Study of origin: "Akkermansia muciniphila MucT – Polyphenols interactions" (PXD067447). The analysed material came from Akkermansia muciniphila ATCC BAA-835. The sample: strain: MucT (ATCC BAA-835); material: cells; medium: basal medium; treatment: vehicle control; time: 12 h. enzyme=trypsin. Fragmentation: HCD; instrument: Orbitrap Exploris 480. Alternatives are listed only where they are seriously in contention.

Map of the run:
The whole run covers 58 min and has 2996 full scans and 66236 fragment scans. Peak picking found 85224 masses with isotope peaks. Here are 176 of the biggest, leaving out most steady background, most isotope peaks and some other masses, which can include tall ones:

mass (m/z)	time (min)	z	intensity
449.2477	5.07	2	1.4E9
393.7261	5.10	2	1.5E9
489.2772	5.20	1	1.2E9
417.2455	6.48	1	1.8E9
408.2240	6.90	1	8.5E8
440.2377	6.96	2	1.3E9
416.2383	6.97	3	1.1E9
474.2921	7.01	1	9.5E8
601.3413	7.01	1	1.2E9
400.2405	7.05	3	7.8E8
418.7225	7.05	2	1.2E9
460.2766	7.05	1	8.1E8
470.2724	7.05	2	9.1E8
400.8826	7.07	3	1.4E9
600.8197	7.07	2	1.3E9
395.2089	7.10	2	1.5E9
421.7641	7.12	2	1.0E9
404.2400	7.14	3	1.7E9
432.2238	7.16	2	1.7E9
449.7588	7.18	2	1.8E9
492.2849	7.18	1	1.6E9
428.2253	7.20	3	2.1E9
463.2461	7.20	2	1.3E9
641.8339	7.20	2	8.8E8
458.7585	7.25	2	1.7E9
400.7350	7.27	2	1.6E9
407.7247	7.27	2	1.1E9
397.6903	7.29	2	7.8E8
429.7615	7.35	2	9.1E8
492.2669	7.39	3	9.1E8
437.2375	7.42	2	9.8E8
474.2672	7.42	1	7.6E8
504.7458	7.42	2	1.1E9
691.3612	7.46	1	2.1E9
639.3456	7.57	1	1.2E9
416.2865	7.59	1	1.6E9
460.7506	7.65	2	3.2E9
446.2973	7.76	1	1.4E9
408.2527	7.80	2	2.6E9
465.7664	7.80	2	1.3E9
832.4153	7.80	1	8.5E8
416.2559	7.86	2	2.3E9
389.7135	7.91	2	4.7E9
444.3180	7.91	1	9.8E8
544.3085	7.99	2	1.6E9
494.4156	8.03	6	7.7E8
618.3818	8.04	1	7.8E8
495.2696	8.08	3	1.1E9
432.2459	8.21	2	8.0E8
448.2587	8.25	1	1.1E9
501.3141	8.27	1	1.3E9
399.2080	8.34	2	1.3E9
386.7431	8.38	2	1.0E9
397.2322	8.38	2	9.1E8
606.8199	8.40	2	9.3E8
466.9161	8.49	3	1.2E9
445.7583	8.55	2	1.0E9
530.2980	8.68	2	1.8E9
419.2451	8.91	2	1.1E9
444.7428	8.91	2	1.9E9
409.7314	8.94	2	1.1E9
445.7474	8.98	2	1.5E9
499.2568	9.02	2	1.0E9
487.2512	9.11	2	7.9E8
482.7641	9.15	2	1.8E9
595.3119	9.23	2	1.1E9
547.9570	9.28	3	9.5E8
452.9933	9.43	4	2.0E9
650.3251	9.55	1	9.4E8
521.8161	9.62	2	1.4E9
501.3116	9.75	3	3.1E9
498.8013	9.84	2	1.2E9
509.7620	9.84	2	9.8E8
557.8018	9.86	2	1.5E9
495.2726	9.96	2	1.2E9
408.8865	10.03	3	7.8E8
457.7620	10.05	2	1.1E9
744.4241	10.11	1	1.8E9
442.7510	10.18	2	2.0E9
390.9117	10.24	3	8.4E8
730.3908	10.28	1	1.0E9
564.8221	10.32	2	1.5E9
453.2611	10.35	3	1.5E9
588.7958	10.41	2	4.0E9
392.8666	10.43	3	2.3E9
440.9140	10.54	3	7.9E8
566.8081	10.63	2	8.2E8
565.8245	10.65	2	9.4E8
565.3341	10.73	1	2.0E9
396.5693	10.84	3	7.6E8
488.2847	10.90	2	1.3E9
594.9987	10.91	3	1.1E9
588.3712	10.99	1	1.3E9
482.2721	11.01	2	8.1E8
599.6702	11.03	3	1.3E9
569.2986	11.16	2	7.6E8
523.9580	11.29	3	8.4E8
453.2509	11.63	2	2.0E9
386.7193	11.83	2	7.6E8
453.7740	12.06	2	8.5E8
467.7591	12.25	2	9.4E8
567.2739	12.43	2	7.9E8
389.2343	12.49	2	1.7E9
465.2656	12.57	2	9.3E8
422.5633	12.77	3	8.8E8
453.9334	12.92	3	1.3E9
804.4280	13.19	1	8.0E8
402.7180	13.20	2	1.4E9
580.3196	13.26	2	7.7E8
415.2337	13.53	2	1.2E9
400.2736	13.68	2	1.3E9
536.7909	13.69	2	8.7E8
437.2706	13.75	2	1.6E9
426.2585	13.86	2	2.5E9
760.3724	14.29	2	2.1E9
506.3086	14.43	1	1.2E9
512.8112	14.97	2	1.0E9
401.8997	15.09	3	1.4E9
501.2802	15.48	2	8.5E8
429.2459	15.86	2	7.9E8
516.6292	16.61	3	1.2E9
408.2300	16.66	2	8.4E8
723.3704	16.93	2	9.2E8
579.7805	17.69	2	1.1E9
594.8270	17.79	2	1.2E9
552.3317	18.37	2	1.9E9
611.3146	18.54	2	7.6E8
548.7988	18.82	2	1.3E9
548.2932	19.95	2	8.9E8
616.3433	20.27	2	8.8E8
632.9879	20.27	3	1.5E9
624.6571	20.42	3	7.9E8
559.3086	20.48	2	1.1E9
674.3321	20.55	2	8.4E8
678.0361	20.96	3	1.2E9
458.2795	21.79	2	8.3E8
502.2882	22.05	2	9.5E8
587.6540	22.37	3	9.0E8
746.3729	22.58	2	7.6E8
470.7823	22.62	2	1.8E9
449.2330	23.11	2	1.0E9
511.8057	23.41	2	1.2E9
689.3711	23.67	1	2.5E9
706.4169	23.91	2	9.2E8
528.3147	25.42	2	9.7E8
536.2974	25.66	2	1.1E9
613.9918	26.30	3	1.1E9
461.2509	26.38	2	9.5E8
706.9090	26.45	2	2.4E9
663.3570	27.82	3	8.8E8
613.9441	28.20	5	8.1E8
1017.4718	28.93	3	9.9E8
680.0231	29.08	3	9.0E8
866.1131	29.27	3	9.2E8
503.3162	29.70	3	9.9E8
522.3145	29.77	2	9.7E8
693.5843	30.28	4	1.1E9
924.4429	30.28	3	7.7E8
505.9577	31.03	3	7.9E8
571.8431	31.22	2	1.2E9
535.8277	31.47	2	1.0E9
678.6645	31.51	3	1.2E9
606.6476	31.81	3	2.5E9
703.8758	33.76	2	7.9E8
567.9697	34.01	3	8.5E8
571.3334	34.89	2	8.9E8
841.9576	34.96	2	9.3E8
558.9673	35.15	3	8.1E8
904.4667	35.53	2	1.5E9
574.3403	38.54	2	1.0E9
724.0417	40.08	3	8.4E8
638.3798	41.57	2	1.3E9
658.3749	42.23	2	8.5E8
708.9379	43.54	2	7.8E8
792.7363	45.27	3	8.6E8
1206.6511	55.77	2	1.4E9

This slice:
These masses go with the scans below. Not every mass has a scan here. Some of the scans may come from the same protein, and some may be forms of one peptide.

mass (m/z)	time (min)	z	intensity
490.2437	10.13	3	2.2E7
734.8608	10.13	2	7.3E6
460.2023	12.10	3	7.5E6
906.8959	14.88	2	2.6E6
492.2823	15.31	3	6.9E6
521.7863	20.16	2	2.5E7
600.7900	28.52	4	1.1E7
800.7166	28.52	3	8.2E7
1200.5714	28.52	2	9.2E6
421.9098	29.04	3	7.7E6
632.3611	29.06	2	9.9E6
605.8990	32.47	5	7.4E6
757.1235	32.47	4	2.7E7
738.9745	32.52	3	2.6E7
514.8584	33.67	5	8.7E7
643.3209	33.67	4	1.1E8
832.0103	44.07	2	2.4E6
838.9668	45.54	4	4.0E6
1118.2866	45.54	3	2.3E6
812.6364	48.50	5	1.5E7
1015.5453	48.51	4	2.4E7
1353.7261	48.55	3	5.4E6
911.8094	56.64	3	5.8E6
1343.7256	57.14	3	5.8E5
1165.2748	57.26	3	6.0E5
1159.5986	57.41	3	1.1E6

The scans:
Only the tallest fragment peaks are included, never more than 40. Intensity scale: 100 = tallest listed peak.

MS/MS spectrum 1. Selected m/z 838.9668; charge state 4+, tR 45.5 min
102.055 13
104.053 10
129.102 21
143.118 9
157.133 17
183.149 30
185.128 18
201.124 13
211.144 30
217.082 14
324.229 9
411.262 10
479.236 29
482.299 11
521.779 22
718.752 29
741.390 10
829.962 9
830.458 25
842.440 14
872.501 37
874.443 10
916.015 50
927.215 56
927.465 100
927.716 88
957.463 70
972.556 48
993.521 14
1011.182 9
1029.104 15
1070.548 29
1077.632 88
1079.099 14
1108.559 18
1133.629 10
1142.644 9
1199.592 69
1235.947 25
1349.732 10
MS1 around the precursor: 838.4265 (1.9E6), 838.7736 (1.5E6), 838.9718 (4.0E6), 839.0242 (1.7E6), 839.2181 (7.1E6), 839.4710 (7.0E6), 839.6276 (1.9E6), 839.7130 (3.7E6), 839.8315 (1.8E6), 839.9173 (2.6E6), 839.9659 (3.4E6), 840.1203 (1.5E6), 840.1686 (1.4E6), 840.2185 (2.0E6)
ID: TDDIRIQDIEPLISPAILIKDYPATTEIAK
Confidence: 0.90
Competing matches: none
What each peak is:
102.055 E immonium
129.102 y1-H2O
157.133 internal-AI-CO
183.149 internal-PL-CO
185.128 internal-AI
201.124 y2-NH3
211.144 internal-PL
217.082 b2
324.229 internal-PLI
411.262 internal-PLIS
479.236 b8^2
718.752 y20^3
830.458 y8
842.440 b7
872.501 y16^2
916.015 y17^2
957.463 b8
972.556 y18^2
993.521 y9
1029.104 y19^2
1070.548 b9
1077.632 y20^2
1108.559 y10
1133.629 y21-NH3^2
1199.592 b10
1349.732 y12

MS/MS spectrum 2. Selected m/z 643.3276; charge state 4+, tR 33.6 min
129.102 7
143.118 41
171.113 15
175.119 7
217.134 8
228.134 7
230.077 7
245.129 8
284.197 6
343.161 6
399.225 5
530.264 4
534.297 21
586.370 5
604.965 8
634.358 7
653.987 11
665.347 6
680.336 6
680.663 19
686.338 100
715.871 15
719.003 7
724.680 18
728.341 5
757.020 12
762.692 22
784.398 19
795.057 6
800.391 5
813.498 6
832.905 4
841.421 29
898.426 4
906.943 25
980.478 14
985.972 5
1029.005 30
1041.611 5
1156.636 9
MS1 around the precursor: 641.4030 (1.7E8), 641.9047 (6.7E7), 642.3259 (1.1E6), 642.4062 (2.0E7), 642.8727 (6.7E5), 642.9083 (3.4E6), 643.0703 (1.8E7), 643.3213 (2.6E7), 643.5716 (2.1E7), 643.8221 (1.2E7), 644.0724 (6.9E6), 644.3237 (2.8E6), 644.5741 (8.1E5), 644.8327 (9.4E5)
ID: GLINDPFMNHTFDINRGLHMAR via the M+1 peak
Confidence: 0.75
Competing matches: GLIN(deam)DPFMNHTFDINRGLHMAR, 0.15
What each peak is, taking the likeliest candidate:
143.118 a2
171.113 b2
175.119 y1
217.134 internal-PF-CO
228.134 internal-IN
230.077 internal-ND
245.129 internal-PF
284.197 b3
343.161 internal-IND
534.297 y9^2
604.965 y15^3
653.987 y16^3
665.347 y11^2
686.338 y17^3
715.871 y12^2
724.680 y18^3
762.692 y19^3
784.398 y13^2
800.391 y20^3
832.905 y14-NH3^2
841.421 y14^2
898.426 y15-NH3^2
906.943 y15^2
980.478 y16^2
1029.005 y17^2

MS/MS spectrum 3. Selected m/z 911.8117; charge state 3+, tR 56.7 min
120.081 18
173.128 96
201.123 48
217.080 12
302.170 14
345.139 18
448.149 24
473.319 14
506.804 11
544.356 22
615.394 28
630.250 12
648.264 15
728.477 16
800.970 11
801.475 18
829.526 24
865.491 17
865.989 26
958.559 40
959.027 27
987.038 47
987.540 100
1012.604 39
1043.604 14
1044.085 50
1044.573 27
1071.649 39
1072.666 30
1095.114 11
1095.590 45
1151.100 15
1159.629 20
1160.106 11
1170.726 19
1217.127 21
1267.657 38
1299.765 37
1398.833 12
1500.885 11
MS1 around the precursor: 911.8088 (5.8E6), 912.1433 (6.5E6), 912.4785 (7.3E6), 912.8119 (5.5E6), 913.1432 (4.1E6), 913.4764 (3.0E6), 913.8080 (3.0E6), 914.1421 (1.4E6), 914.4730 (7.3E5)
ID: SITDQCIGWETTVEVLETLAAAVRK
Confidence: 0.99
Competing matches: none
What each peak is:
173.128 a2
201.123 b2
217.080 internal-TD
302.170 b3
345.139 internal-TDQ
448.149 internal-TDQC
473.319 y4
544.356 y5
615.394 y6
630.250 b6-H2O
648.264 b6
728.477 y7
800.970 y15^2
801.475 y15^2 isotope
829.526 y8
865.491 y16^2
865.989 y16^2 isotope
958.559 y9
987.038 y18^2
987.540 y18^2 isotope
1071.649 y10
1170.726 y11
1299.765 y12
1398.833 y13

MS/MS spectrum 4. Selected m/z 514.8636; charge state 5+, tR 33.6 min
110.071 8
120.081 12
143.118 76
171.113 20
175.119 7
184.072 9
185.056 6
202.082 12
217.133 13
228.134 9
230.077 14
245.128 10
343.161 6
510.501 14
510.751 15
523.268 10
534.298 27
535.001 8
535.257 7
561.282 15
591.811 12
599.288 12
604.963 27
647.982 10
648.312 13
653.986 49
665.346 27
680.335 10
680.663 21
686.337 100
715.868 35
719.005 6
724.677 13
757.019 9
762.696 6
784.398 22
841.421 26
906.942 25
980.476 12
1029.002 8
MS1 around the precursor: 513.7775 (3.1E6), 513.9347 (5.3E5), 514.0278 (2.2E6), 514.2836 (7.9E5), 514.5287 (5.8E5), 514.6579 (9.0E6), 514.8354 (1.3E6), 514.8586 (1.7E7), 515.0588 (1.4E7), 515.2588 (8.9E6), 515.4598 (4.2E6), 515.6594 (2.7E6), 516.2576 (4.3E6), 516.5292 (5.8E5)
ID: GLINDPFMNHTFDINRGLHMAR via the M+1 peak
Confidence: 0.85
Competing matches: none
What each peak is:
110.071 H immonium
120.081 F immonium
143.118 a2
171.113 b2
175.119 y1
202.082 internal-ND-CO
217.133 internal-PF-CO
228.134 internal-IN
230.077 internal-ND
245.128 internal-PF
343.161 internal-IND
523.268 y13^3
534.298 y9^2
561.282 y14^3
591.811 y10^2
604.963 y15^3
648.312 b17^3
653.986 y16^3
665.346 y11^2
686.337 y17^3
715.868 y12^2
724.677 y18^3
762.696 y19^3
784.398 y13^2
841.421 y14^2
906.942 y15^2
980.476 y16^2
1029.002 y17^2

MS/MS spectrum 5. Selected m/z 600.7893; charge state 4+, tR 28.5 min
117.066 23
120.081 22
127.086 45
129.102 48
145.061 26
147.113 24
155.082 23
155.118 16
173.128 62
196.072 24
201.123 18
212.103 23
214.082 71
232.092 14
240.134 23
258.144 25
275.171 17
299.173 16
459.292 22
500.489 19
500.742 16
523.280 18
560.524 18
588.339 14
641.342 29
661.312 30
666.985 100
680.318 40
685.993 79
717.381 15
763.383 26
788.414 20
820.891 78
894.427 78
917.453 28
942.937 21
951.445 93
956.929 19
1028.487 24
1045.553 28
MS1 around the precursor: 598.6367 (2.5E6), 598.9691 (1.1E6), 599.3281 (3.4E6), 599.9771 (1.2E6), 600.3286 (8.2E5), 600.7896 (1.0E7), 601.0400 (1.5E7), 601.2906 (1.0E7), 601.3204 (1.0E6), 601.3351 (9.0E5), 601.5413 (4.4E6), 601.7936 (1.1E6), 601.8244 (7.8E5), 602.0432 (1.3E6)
ID: GSSLGPNFDEDHVKEAEEALQK
Confidence: 0.99
Competing matches: none
What each peak is:
117.066 a2
120.081 F immonium
127.086 internal-GP-CO
129.102 y1-H2O
145.061 b2
147.113 y1
155.082 internal-GP
173.128 internal-SL-CO
201.123 internal-SL
212.103 internal-PN
214.082 b3-H2O
232.092 b3
258.144 y2-NH3
275.171 y2
459.292 y4
523.280 y9^2
588.339 y5
641.342 y11^2
666.985 y17^3
685.993 y18^3
717.381 y6
763.383 y13^2
788.414 y7
820.891 y14^2
894.427 y15^2
917.453 y8
942.937 y16-NH3^2
951.445 y16^2
1028.487 y18^2
1045.553 y9

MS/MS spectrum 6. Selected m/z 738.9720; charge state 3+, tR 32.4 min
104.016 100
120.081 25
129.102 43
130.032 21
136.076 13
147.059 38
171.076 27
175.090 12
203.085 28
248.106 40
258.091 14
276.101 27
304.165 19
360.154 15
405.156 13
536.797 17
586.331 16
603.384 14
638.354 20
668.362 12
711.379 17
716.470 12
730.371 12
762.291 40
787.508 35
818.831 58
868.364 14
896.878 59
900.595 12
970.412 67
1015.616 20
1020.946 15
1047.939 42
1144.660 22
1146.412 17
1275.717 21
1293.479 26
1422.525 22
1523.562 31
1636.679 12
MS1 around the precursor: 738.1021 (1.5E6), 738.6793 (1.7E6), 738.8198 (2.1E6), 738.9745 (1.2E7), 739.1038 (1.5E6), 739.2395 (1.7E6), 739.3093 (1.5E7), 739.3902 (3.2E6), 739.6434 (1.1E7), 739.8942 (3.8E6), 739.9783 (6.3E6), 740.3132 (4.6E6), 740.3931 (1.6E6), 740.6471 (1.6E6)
ID: unidentified

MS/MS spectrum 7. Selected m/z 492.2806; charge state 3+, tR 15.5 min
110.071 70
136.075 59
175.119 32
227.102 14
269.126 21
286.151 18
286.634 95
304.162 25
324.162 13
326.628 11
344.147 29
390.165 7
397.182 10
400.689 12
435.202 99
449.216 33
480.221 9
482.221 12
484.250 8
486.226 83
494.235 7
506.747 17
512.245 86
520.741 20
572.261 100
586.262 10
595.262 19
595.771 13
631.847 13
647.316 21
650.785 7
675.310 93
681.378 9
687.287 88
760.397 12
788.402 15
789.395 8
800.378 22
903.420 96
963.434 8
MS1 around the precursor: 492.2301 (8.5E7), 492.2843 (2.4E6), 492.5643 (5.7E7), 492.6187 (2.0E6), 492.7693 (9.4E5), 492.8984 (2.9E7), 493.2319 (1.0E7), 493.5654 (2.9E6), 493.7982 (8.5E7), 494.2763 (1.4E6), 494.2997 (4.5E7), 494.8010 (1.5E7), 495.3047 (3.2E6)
ID: no peptide assigned
Some peaks fit a peptide that may have been co-isolated: ERPEYLDHMER [z=3] - y1 175.119, b2 286.151, y2 304.162, y3 435.202, b4 512.245, y4 572.261, b5 675.310, y5 687.287, y6 800.378, b7 903.420, y7 963.434

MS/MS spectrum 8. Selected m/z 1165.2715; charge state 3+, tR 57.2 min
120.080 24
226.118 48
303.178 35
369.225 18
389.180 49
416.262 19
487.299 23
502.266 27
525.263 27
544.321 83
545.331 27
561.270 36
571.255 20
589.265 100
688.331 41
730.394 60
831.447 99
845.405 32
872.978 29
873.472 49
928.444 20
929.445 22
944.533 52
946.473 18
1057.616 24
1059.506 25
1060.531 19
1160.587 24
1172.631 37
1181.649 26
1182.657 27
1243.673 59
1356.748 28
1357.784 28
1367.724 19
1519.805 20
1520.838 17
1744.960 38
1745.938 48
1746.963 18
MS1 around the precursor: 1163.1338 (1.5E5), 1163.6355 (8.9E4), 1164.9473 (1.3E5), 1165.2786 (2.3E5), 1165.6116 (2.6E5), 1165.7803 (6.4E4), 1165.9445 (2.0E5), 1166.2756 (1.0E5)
ID: LGDM(ox)GVPAATEFLDTITPQYIADLITWGAIGAR via the M+1 peak
Confidence: 0.85
Competing matches: none
What each peak is:
120.080 F immonium
226.118 internal-PQ
303.178 y3
389.180 internal-PQY
416.262 y4
487.299 y5
502.266 internal-PQYI
544.321 y6
561.270 a6
571.255 b6-H2O
589.265 b6
688.331 internal-PQYIAD
730.394 y7
831.447 y8
872.978 y16^2
873.472 y16^2 isotope
929.445 b10
944.533 y9
1057.616 y10
1172.631 y11
1243.673 y12
1356.748 y13
1519.805 y14
1744.960 y16

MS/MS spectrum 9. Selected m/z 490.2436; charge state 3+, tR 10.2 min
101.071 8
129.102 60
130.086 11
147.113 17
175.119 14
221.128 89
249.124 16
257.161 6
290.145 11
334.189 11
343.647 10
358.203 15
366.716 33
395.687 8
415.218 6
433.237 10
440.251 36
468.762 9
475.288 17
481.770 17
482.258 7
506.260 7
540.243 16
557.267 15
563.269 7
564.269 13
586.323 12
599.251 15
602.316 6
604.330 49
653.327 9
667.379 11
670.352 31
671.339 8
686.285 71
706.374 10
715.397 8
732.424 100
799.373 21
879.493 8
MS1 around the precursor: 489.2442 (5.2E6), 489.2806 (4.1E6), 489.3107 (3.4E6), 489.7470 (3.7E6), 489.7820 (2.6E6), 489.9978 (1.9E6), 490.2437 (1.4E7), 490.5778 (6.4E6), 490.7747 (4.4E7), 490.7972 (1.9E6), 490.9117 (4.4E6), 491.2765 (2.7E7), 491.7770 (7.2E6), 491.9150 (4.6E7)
ID: KNAENIISGHDDR
Confidence: 0.99
Competing matches: none
What each peak is:
175.119 y1
290.145 y2
343.647 y6^2
540.243 b5-NH3
557.267 b5
599.251 y5
653.327 b6-NH3
670.352 b6
686.285 y6
799.373 y7
Likely interfering peptide: TFKESLQK [z=2] - y1 147.113, b2 249.124, y4 475.288, b4 506.260, y5 604.330, b6 706.374, y6 732.424, y7 879.493

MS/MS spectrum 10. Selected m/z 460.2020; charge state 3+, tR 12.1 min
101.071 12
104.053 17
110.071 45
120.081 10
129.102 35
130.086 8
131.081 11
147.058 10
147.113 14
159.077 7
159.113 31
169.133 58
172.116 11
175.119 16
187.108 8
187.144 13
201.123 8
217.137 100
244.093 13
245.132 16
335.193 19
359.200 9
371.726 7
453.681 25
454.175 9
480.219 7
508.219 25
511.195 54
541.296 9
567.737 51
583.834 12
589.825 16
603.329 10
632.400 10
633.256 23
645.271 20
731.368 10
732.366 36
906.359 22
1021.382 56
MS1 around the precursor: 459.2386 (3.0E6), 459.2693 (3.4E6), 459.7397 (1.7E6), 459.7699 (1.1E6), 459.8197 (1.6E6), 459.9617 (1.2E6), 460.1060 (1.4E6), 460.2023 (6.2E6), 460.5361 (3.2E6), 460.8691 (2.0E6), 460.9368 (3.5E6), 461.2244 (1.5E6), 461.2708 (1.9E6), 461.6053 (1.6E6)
ID: IMIDC(pam)SHGNSCK
Confidence: 0.70
Competing matches: none
What each peak is:
104.053 M immonium
110.071 H immonium
129.102 y1-H2O
130.086 y1-NH3
147.113 y1
217.137 a2
245.132 b2
453.681 y8^2
508.219 y5
511.195 y9^2
567.737 y10^2
633.256 y11^2
645.271 y6
906.359 y8
1021.382 y9

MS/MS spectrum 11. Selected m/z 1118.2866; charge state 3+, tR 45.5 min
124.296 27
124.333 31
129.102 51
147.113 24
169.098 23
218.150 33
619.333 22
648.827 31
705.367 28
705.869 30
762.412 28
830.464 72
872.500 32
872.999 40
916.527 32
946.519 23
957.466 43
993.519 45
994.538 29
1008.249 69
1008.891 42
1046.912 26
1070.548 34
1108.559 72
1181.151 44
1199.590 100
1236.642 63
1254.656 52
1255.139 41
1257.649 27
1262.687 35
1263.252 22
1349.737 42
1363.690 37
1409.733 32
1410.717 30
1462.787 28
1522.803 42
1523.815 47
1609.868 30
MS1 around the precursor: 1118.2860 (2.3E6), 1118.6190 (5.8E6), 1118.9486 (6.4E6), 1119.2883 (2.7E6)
The same neutral mass as scan 1, at another charge and at about the same time. The peaks in common include that scan's b8, b9, b10, y8, y9, y10, y12 and y16^2.
ID: TDDIRIQDIEPLISPAILIKDYPATTEIAK
Confidence: 0.99
Competing matches: none
What each peak is:
129.102 y1-H2O
147.113 y1
169.098 internal-PA
218.150 y2
648.827 b11^2
705.367 b12^2
705.869 b12^2 isotope
830.464 y8
872.500 y16^2
872.999 y16^2 isotope
957.466 b8
993.519 y9
1070.548 b9
1108.559 y10
1199.590 b10
1236.642 y11
1349.737 y12
1409.733 b12
1522.803 b13
1523.815 b13 isotope

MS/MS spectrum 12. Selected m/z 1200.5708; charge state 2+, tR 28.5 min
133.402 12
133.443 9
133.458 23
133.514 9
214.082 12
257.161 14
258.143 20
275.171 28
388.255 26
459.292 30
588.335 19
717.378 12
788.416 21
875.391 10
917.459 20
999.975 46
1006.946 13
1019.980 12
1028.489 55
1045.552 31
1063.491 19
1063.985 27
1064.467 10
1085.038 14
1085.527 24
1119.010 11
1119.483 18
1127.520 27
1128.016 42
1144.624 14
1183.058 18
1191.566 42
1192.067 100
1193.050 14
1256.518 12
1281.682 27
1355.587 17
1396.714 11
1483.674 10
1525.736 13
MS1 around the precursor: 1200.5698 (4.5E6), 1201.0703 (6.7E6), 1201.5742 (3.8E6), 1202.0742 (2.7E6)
The same neutral mass as scan 5, at another charge and at about the same time. The peaks in common include scan 5's y2, y4, y5, y6, y7, y8, y9 and y18^2.
ID: GSSLGPNFDEDHVKEAEEALQK
Confidence: 0.99
Competing matches: none
What each peak is:
214.082 b3-H2O
257.161 y2-H2O
258.143 y2-NH3
275.171 y2
388.255 y3
459.292 y4
588.335 y5
717.378 y6
788.416 y7
875.391 b9
917.459 y8
999.975 y17^2
1006.946 b19^2
1019.980 y18-NH3^2
1028.489 y18^2
1045.552 y9
1063.491 b20^2
1063.985 b20^2 isotope
1085.038 y19^2
1119.010 b21-NH3^2
1127.520 b21^2
1128.016 b21^2 isotope
1144.624 y10
1191.566 precursor-H2O^2
1192.067 precursor-NH3^2
1256.518 b12
1281.682 y11
1355.587 b13
1396.714 y12
1483.674 b14
1525.736 y13

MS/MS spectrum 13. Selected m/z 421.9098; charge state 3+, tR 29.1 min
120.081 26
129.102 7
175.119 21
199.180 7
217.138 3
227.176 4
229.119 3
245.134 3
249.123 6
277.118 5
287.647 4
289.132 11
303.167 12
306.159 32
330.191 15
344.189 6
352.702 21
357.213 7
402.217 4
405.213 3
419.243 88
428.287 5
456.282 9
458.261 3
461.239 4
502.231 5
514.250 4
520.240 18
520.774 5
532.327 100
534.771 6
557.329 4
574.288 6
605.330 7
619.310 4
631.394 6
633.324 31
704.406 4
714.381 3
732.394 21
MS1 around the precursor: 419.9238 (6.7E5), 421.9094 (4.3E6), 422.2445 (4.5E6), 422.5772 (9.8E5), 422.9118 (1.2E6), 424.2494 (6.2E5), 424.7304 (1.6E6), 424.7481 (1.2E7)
ID: FEKDLVIIMR
Confidence: 0.99
Competing matches: none
What each peak is:
120.081 F immonium
175.119 y1
199.180 internal-II-CO
217.138 internal-IM-CO
227.176 internal-II
229.119 internal-DL
245.134 internal-IM
249.123 a2
277.118 b2
289.132 y2-NH3
306.159 y2
357.213 internal-KDL
402.217 y3-NH3
405.213 b3
419.243 y3
456.282 internal-KDLV
502.231 b4-H2O
520.240 b4
532.327 y4
605.330 a5
631.394 y5
633.324 b5
714.381 b6-H2O
732.394 b6

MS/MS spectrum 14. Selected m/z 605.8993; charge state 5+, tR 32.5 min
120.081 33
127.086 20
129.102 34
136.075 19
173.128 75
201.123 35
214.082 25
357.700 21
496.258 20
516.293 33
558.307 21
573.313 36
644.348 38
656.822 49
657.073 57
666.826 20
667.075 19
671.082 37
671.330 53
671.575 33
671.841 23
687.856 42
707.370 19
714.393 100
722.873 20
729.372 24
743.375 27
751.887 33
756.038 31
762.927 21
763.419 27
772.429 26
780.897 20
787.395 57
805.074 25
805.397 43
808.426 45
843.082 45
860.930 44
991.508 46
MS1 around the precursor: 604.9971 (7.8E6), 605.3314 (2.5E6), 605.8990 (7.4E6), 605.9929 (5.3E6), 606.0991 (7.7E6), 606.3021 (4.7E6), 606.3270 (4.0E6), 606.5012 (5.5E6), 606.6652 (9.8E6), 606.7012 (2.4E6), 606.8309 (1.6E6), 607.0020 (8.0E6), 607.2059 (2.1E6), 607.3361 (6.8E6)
ID: GSSLGPNFDEDHVKEAEEALQKAGINNR
Confidence: 0.90
Competing matches: none
What each peak is:
120.081 F immonium
214.082 b3-H2O
516.293 y4
573.313 y5
644.348 y6
707.370 y13^2
756.038 y20^3
772.429 y7
805.074 y21^3
843.082 y22^3

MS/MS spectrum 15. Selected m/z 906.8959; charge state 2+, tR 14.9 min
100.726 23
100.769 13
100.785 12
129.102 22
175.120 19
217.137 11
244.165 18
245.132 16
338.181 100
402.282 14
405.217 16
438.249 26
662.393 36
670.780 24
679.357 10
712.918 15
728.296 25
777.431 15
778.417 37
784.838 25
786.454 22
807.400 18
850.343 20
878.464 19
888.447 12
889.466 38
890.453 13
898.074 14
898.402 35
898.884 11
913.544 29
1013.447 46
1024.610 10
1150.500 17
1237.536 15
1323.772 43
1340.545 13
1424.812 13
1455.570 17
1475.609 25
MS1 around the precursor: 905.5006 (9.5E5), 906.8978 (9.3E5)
ID: IMIDCSHGNSC(pam)KDYR
Confidence: 0.65
Competing matches: none
What each peak is:
175.120 y1
217.137 a2
245.132 b2
338.181 y2
670.780 y11^2
728.296 y12^2
784.838 y13^2
850.343 y14^2
1013.447 y8
1150.500 y9
1237.536 y10
1340.545 y11
1455.570 y12
1475.609 b13

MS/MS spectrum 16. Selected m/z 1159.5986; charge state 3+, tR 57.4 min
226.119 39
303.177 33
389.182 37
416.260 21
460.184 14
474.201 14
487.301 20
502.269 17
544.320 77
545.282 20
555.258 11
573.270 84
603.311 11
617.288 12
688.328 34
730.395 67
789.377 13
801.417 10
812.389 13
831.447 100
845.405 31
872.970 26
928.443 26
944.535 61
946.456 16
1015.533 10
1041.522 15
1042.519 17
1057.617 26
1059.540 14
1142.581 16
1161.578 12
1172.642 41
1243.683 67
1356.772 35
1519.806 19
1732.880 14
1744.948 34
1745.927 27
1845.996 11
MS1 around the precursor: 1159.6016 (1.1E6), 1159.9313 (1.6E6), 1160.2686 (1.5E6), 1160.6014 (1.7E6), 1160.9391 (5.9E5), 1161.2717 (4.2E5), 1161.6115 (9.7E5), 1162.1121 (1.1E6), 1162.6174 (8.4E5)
ID: LGDMGVPAATEFLDTITPQYIADLITWGAIGAR
Confidence: 0.99
Competing matches: none
What each peak is:
226.119 internal-PQ
303.177 y3
389.182 internal-PQY
416.260 y4
474.201 b5
487.301 y5
502.269 internal-PQYI
544.320 y6
555.258 b6-H2O
573.270 b6
688.328 internal-PQYIAD
730.395 y7
812.389 b9
831.447 y8
872.970 y16^2
944.535 y9
1057.617 y10
1172.642 y11
1243.683 y12
1356.772 y13
1519.806 y14
1732.880 b17
1744.948 y16
1845.996 y17

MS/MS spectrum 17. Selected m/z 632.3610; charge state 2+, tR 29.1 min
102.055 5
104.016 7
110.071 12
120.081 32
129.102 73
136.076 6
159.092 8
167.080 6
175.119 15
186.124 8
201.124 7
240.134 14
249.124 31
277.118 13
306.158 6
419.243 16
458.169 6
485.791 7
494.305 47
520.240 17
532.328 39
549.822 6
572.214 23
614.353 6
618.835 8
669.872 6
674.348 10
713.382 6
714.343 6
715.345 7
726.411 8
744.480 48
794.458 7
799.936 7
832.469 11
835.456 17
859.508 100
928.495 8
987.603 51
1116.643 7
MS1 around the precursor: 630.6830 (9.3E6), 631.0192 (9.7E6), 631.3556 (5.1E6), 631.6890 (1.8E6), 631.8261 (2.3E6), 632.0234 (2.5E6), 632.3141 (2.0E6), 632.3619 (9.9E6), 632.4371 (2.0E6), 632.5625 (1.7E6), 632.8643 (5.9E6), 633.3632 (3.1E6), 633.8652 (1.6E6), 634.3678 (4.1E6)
Same neutral mass as scan 13, in a different charge state and at about the same time. Shared peaks include scan 13's b2, b4, y1, y2, y3 and y4.
ID: FEKDLVIIMR
Confidence: 0.99
Competing matches: none
What each peak is:
102.055 E immonium
120.081 F immonium
175.119 y1
249.124 a2
277.118 b2
306.158 y2
419.243 y3
485.791 y8-NH3^2
494.305 y8^2
520.240 b4
532.328 y4
549.822 y9-H2O^2
744.480 y6
859.508 y7
987.603 y8
1116.643 y9

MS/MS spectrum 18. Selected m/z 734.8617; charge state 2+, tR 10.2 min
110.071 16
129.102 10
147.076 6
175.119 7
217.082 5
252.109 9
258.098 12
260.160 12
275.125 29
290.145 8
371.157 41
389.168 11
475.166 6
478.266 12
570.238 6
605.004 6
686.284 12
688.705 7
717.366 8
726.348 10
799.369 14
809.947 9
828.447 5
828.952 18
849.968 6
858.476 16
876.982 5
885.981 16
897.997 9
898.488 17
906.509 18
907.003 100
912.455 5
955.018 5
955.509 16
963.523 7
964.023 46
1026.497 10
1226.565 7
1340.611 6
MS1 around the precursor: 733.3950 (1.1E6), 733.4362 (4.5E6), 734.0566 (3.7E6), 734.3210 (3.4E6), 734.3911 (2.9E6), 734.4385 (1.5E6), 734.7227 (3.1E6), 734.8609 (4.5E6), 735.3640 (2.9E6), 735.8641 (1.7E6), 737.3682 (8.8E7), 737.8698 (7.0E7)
Same neutral mass as scan 9, at another charge and at about the same time. Shared peaks include that scan's y1, y2, y6 and y7.
ID: KNAENIISGHDDR
Confidence: 0.99
Competing matches: none
What each peak is:
110.071 H immonium
175.119 y1
290.145 y2
686.284 y6
726.348 precursor-NH3^2
799.369 y7
912.455 y8
1026.497 y9
1226.565 y11
1340.611 y12

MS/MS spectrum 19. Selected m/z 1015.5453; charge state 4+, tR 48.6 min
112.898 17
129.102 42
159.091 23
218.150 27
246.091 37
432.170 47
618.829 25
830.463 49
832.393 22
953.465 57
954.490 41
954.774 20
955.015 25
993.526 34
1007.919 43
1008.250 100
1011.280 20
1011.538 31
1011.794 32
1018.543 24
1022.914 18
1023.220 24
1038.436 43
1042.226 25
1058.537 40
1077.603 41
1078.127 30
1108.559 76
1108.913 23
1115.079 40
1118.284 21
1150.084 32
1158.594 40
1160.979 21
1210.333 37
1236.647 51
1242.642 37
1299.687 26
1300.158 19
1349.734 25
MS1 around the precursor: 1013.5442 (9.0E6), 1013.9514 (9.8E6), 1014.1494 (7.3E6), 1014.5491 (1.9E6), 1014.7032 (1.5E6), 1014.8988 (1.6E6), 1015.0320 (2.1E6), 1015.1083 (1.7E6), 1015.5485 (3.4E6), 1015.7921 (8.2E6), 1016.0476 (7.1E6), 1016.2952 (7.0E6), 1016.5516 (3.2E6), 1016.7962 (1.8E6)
Against scan 1, this peptide measures about 706.31 Da heavier. Shared peaks include scan 1's y8, y9, y10 and y12. Moved by the same mass, divided by the ion's charge: that scan's b8^2 to 832.393 (b13^2 here).
ID: MNWFKTDDIRIQDIEPLISPAILIKDYPATTEIAK
Confidence: 0.99
Competing matches: none
What each peak is:
129.102 y1-H2O
159.091 W immonium
218.150 y2
246.091 b2
432.170 b3
618.829 y11^2
830.463 y8
832.393 b13^2
953.465 b15^2
993.526 y9
1007.919 y27^3
1008.250 y27^3 isotope
1011.280 precursor-NH3^4
1011.538 precursor-NH3^4 isotope
1011.794 precursor-NH3^4 2nd isotope
1038.436 b8
1058.537 b17^2
1108.559 y10
1115.079 b18^2
1118.284 y30^3
1150.084 b19-NH3^2
1158.594 b19^2
1160.979 y31^3
1236.647 y11
1242.642 b21^2
1349.734 y12

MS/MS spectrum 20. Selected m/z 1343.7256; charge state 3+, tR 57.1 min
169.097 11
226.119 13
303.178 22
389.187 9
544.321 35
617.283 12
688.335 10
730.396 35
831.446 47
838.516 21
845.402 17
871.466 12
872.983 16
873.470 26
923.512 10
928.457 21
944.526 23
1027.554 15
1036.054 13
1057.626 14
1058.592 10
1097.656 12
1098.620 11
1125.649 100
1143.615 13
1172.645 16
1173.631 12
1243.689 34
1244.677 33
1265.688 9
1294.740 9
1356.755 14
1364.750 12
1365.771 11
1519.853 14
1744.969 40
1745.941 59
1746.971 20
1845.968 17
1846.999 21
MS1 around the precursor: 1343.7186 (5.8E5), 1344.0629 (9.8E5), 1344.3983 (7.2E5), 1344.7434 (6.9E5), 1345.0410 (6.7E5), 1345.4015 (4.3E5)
Compared with scan 16, this peptide measures about 552.38 Da heavier. Recurring here: scan 16's y9, y10, y11, y12, y13, y16, y16^2 and y17. Shifted by that mass: that scan's b6 to 1125.649 (b11 here), b9 to 1364.750 (b14 here).
ID: GLLLRLGDMGVPAATEFLDTITPQYIADLITWGAIGAR
Confidence: 0.90
Competing matches: none
What each peak is:
169.097 internal-PA
226.119 internal-PQ
303.178 y3
544.321 y6
688.335 internal-PQYIAD
730.396 y7
831.446 y8
838.516 b8
871.466 b17^2
872.983 y16^2
923.512 y17^2
944.526 y9
1027.554 b20-NH3^2
1036.054 b20^2
1057.626 y10
1097.656 a11
1125.649 b11
1172.645 y11
1243.689 y12
1356.755 y13
1364.750 b14
1519.853 y14
1744.969 y16
1845.968 y17

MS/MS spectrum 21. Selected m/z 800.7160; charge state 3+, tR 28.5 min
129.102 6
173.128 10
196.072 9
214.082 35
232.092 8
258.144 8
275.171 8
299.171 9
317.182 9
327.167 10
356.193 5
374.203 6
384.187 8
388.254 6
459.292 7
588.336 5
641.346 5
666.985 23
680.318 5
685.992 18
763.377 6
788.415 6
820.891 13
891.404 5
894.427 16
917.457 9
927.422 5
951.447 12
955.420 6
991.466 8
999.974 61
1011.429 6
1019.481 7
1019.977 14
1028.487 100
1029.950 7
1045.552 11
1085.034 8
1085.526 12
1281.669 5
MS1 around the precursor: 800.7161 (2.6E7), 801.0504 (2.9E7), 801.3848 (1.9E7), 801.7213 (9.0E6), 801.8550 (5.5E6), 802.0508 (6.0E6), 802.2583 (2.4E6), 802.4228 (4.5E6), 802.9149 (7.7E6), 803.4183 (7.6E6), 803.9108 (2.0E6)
Same neutral mass as scan 12, in a different charge state and at about the same time. Shared peaks include scan 12's y5, y7, y8, y9, y11, y17^2, y18^2 and y19^2.
ID: GSSLGPNFDEDHVKEAEEALQK
Confidence: 0.99
Competing matches: none
What each peak is:
129.102 y1-H2O
214.082 b3-H2O
232.092 b3
258.144 y2-NH3
275.171 y2
327.167 b4-H2O
384.187 b5-H2O
388.254 y3
459.292 y4
588.336 y5
641.346 y11^2
763.377 y13^2
788.415 y7
820.891 y14^2
894.427 y15^2
917.457 y8
951.447 y16^2
991.466 y17-NH3^2
999.974 y17^2
1019.481 y18-H2O^2
1019.977 y18-NH3^2
1028.487 y18^2
1045.552 y9
1085.034 y19^2
1281.669 y11

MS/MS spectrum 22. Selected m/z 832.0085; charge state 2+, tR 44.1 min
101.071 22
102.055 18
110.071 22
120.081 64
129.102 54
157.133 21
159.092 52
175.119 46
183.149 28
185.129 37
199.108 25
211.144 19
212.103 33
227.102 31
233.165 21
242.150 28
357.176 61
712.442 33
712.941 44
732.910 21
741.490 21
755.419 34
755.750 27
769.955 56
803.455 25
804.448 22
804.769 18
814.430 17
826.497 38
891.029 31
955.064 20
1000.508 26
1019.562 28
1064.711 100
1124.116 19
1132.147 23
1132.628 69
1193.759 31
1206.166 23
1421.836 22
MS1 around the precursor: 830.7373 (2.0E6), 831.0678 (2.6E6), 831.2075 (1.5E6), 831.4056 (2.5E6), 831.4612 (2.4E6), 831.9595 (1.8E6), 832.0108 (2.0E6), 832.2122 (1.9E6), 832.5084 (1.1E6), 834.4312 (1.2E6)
ID: IQDIEPLISPAILIK
Confidence: 0.90
Competing matches: none
What each peak is:
101.071 Q immonium
102.055 E immonium
129.102 y1-H2O
242.150 b2
357.176 b3
741.490 y7
1064.711 y10
1193.759 y11
1421.836 y13

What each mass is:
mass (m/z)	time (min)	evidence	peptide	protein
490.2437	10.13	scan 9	KNAENIISGHDDR	Phospho-2-dehydro-3-deoxyheptonate aldolase (B2UQ45)
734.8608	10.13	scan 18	KNAENIISGHDDR	Phospho-2-dehydro-3-deoxyheptonate aldolase (B2UQ45)
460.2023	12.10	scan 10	IMIDC(pam)SHGNSCK (uncertain)	Phospho-2-dehydro-3-deoxyheptonate aldolase (B2UQ45), if the peptide is right
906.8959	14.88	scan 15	IMIDCSHGNSC(pam)KDYR (uncertain)	Phospho-2-dehydro-3-deoxyheptonate aldolase (B2UQ45), if the peptide is right
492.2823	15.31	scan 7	unknown	-
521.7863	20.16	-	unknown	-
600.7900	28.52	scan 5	GSSLGPNFDEDHVKEAEEALQK	Phospho-2-dehydro-3-deoxyheptonate aldolase (B2UQ45)
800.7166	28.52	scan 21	GSSLGPNFDEDHVKEAEEALQK	Phospho-2-dehydro-3-deoxyheptonate aldolase (B2UQ45)
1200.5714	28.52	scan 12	GSSLGPNFDEDHVKEAEEALQK	Phospho-2-dehydro-3-deoxyheptonate aldolase (B2UQ45)
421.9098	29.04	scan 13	FEKDLVIIMR	Phospho-2-dehydro-3-deoxyheptonate aldolase (B2UQ45)
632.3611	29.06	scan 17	FEKDLVIIMR	Phospho-2-dehydro-3-deoxyheptonate aldolase (B2UQ45)
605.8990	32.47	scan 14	GSSLGPNFDEDHVKEAEEALQKAGINNR	Phospho-2-dehydro-3-deoxyheptonate aldolase (B2UQ45)
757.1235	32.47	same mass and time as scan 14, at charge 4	GSSLGPNFDEDHVKEAEEALQKAGINNR	Phospho-2-dehydro-3-deoxyheptonate aldolase (B2UQ45)
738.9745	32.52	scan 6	unknown	-
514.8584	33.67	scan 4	GLINDPFMNHTFDINRGLHMAR via the M+1 peak	Phospho-2-dehydro-3-deoxyheptonate aldolase (B2UQ45)
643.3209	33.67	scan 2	GLINDPFMNHTFDINRGLHMAR via the M+1 peak (uncertain)	Phospho-2-dehydro-3-deoxyheptonate aldolase (B2UQ45)
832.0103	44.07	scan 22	IQDIEPLISPAILIK	Phospho-2-dehydro-3-deoxyheptonate aldolase (B2UQ45)
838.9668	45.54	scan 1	TDDIRIQDIEPLISPAILIKDYPATTEIAK	Phospho-2-dehydro-3-deoxyheptonate aldolase (B2UQ45)
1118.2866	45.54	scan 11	TDDIRIQDIEPLISPAILIKDYPATTEIAK	Phospho-2-dehydro-3-deoxyheptonate aldolase (B2UQ45)
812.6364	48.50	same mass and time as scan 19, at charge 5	MNWFKTDDIRIQDIEPLISPAILIKDYPATTEIAK	Phospho-2-dehydro-3-deoxyheptonate aldolase (B2UQ45)
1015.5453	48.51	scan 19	MNWFKTDDIRIQDIEPLISPAILIKDYPATTEIAK	Phospho-2-dehydro-3-deoxyheptonate aldolase (B2UQ45)
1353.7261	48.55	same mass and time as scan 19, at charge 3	MNWFKTDDIRIQDIEPLISPAILIKDYPATTEIAK	Phospho-2-dehydro-3-deoxyheptonate aldolase (B2UQ45)
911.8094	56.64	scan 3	SITDQCIGWETTVEVLETLAAAVRK	Phospho-2-dehydro-3-deoxyheptonate aldolase (B2UQ45)
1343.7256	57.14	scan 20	GLLLRLGDMGVPAATEFLDTITPQYIADLITWGAIGAR	Phospho-2-dehydro-3-deoxyheptonate aldolase (B2UQ45)
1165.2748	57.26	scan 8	LGDM(ox)GVPAATEFLDTITPQYIADLITWGAIGAR via the M+1 peak	Phospho-2-dehydro-3-deoxyheptonate aldolase (B2UQ45)
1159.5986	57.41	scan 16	LGDMGVPAATEFLDTITPQYIADLITWGAIGAR	Phospho-2-dehydro-3-deoxyheptonate aldolase (B2UQ45)

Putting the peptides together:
- Scans 1, 2, 3, 4, 5, 8, 9, 11, 12, 13, 14, 16, 17, 18, 19, 20, 21 and 22: 11 peptides of Phospho-2-dehydro-3-deoxyheptonate aldolase (Amuc_0744, B2UQ45). These scans cover residues 1-35, 42-54, 84-93, 107-166, 236-263 and 323-347 of its 355 residues. Scans 10 and 15 may belong here too.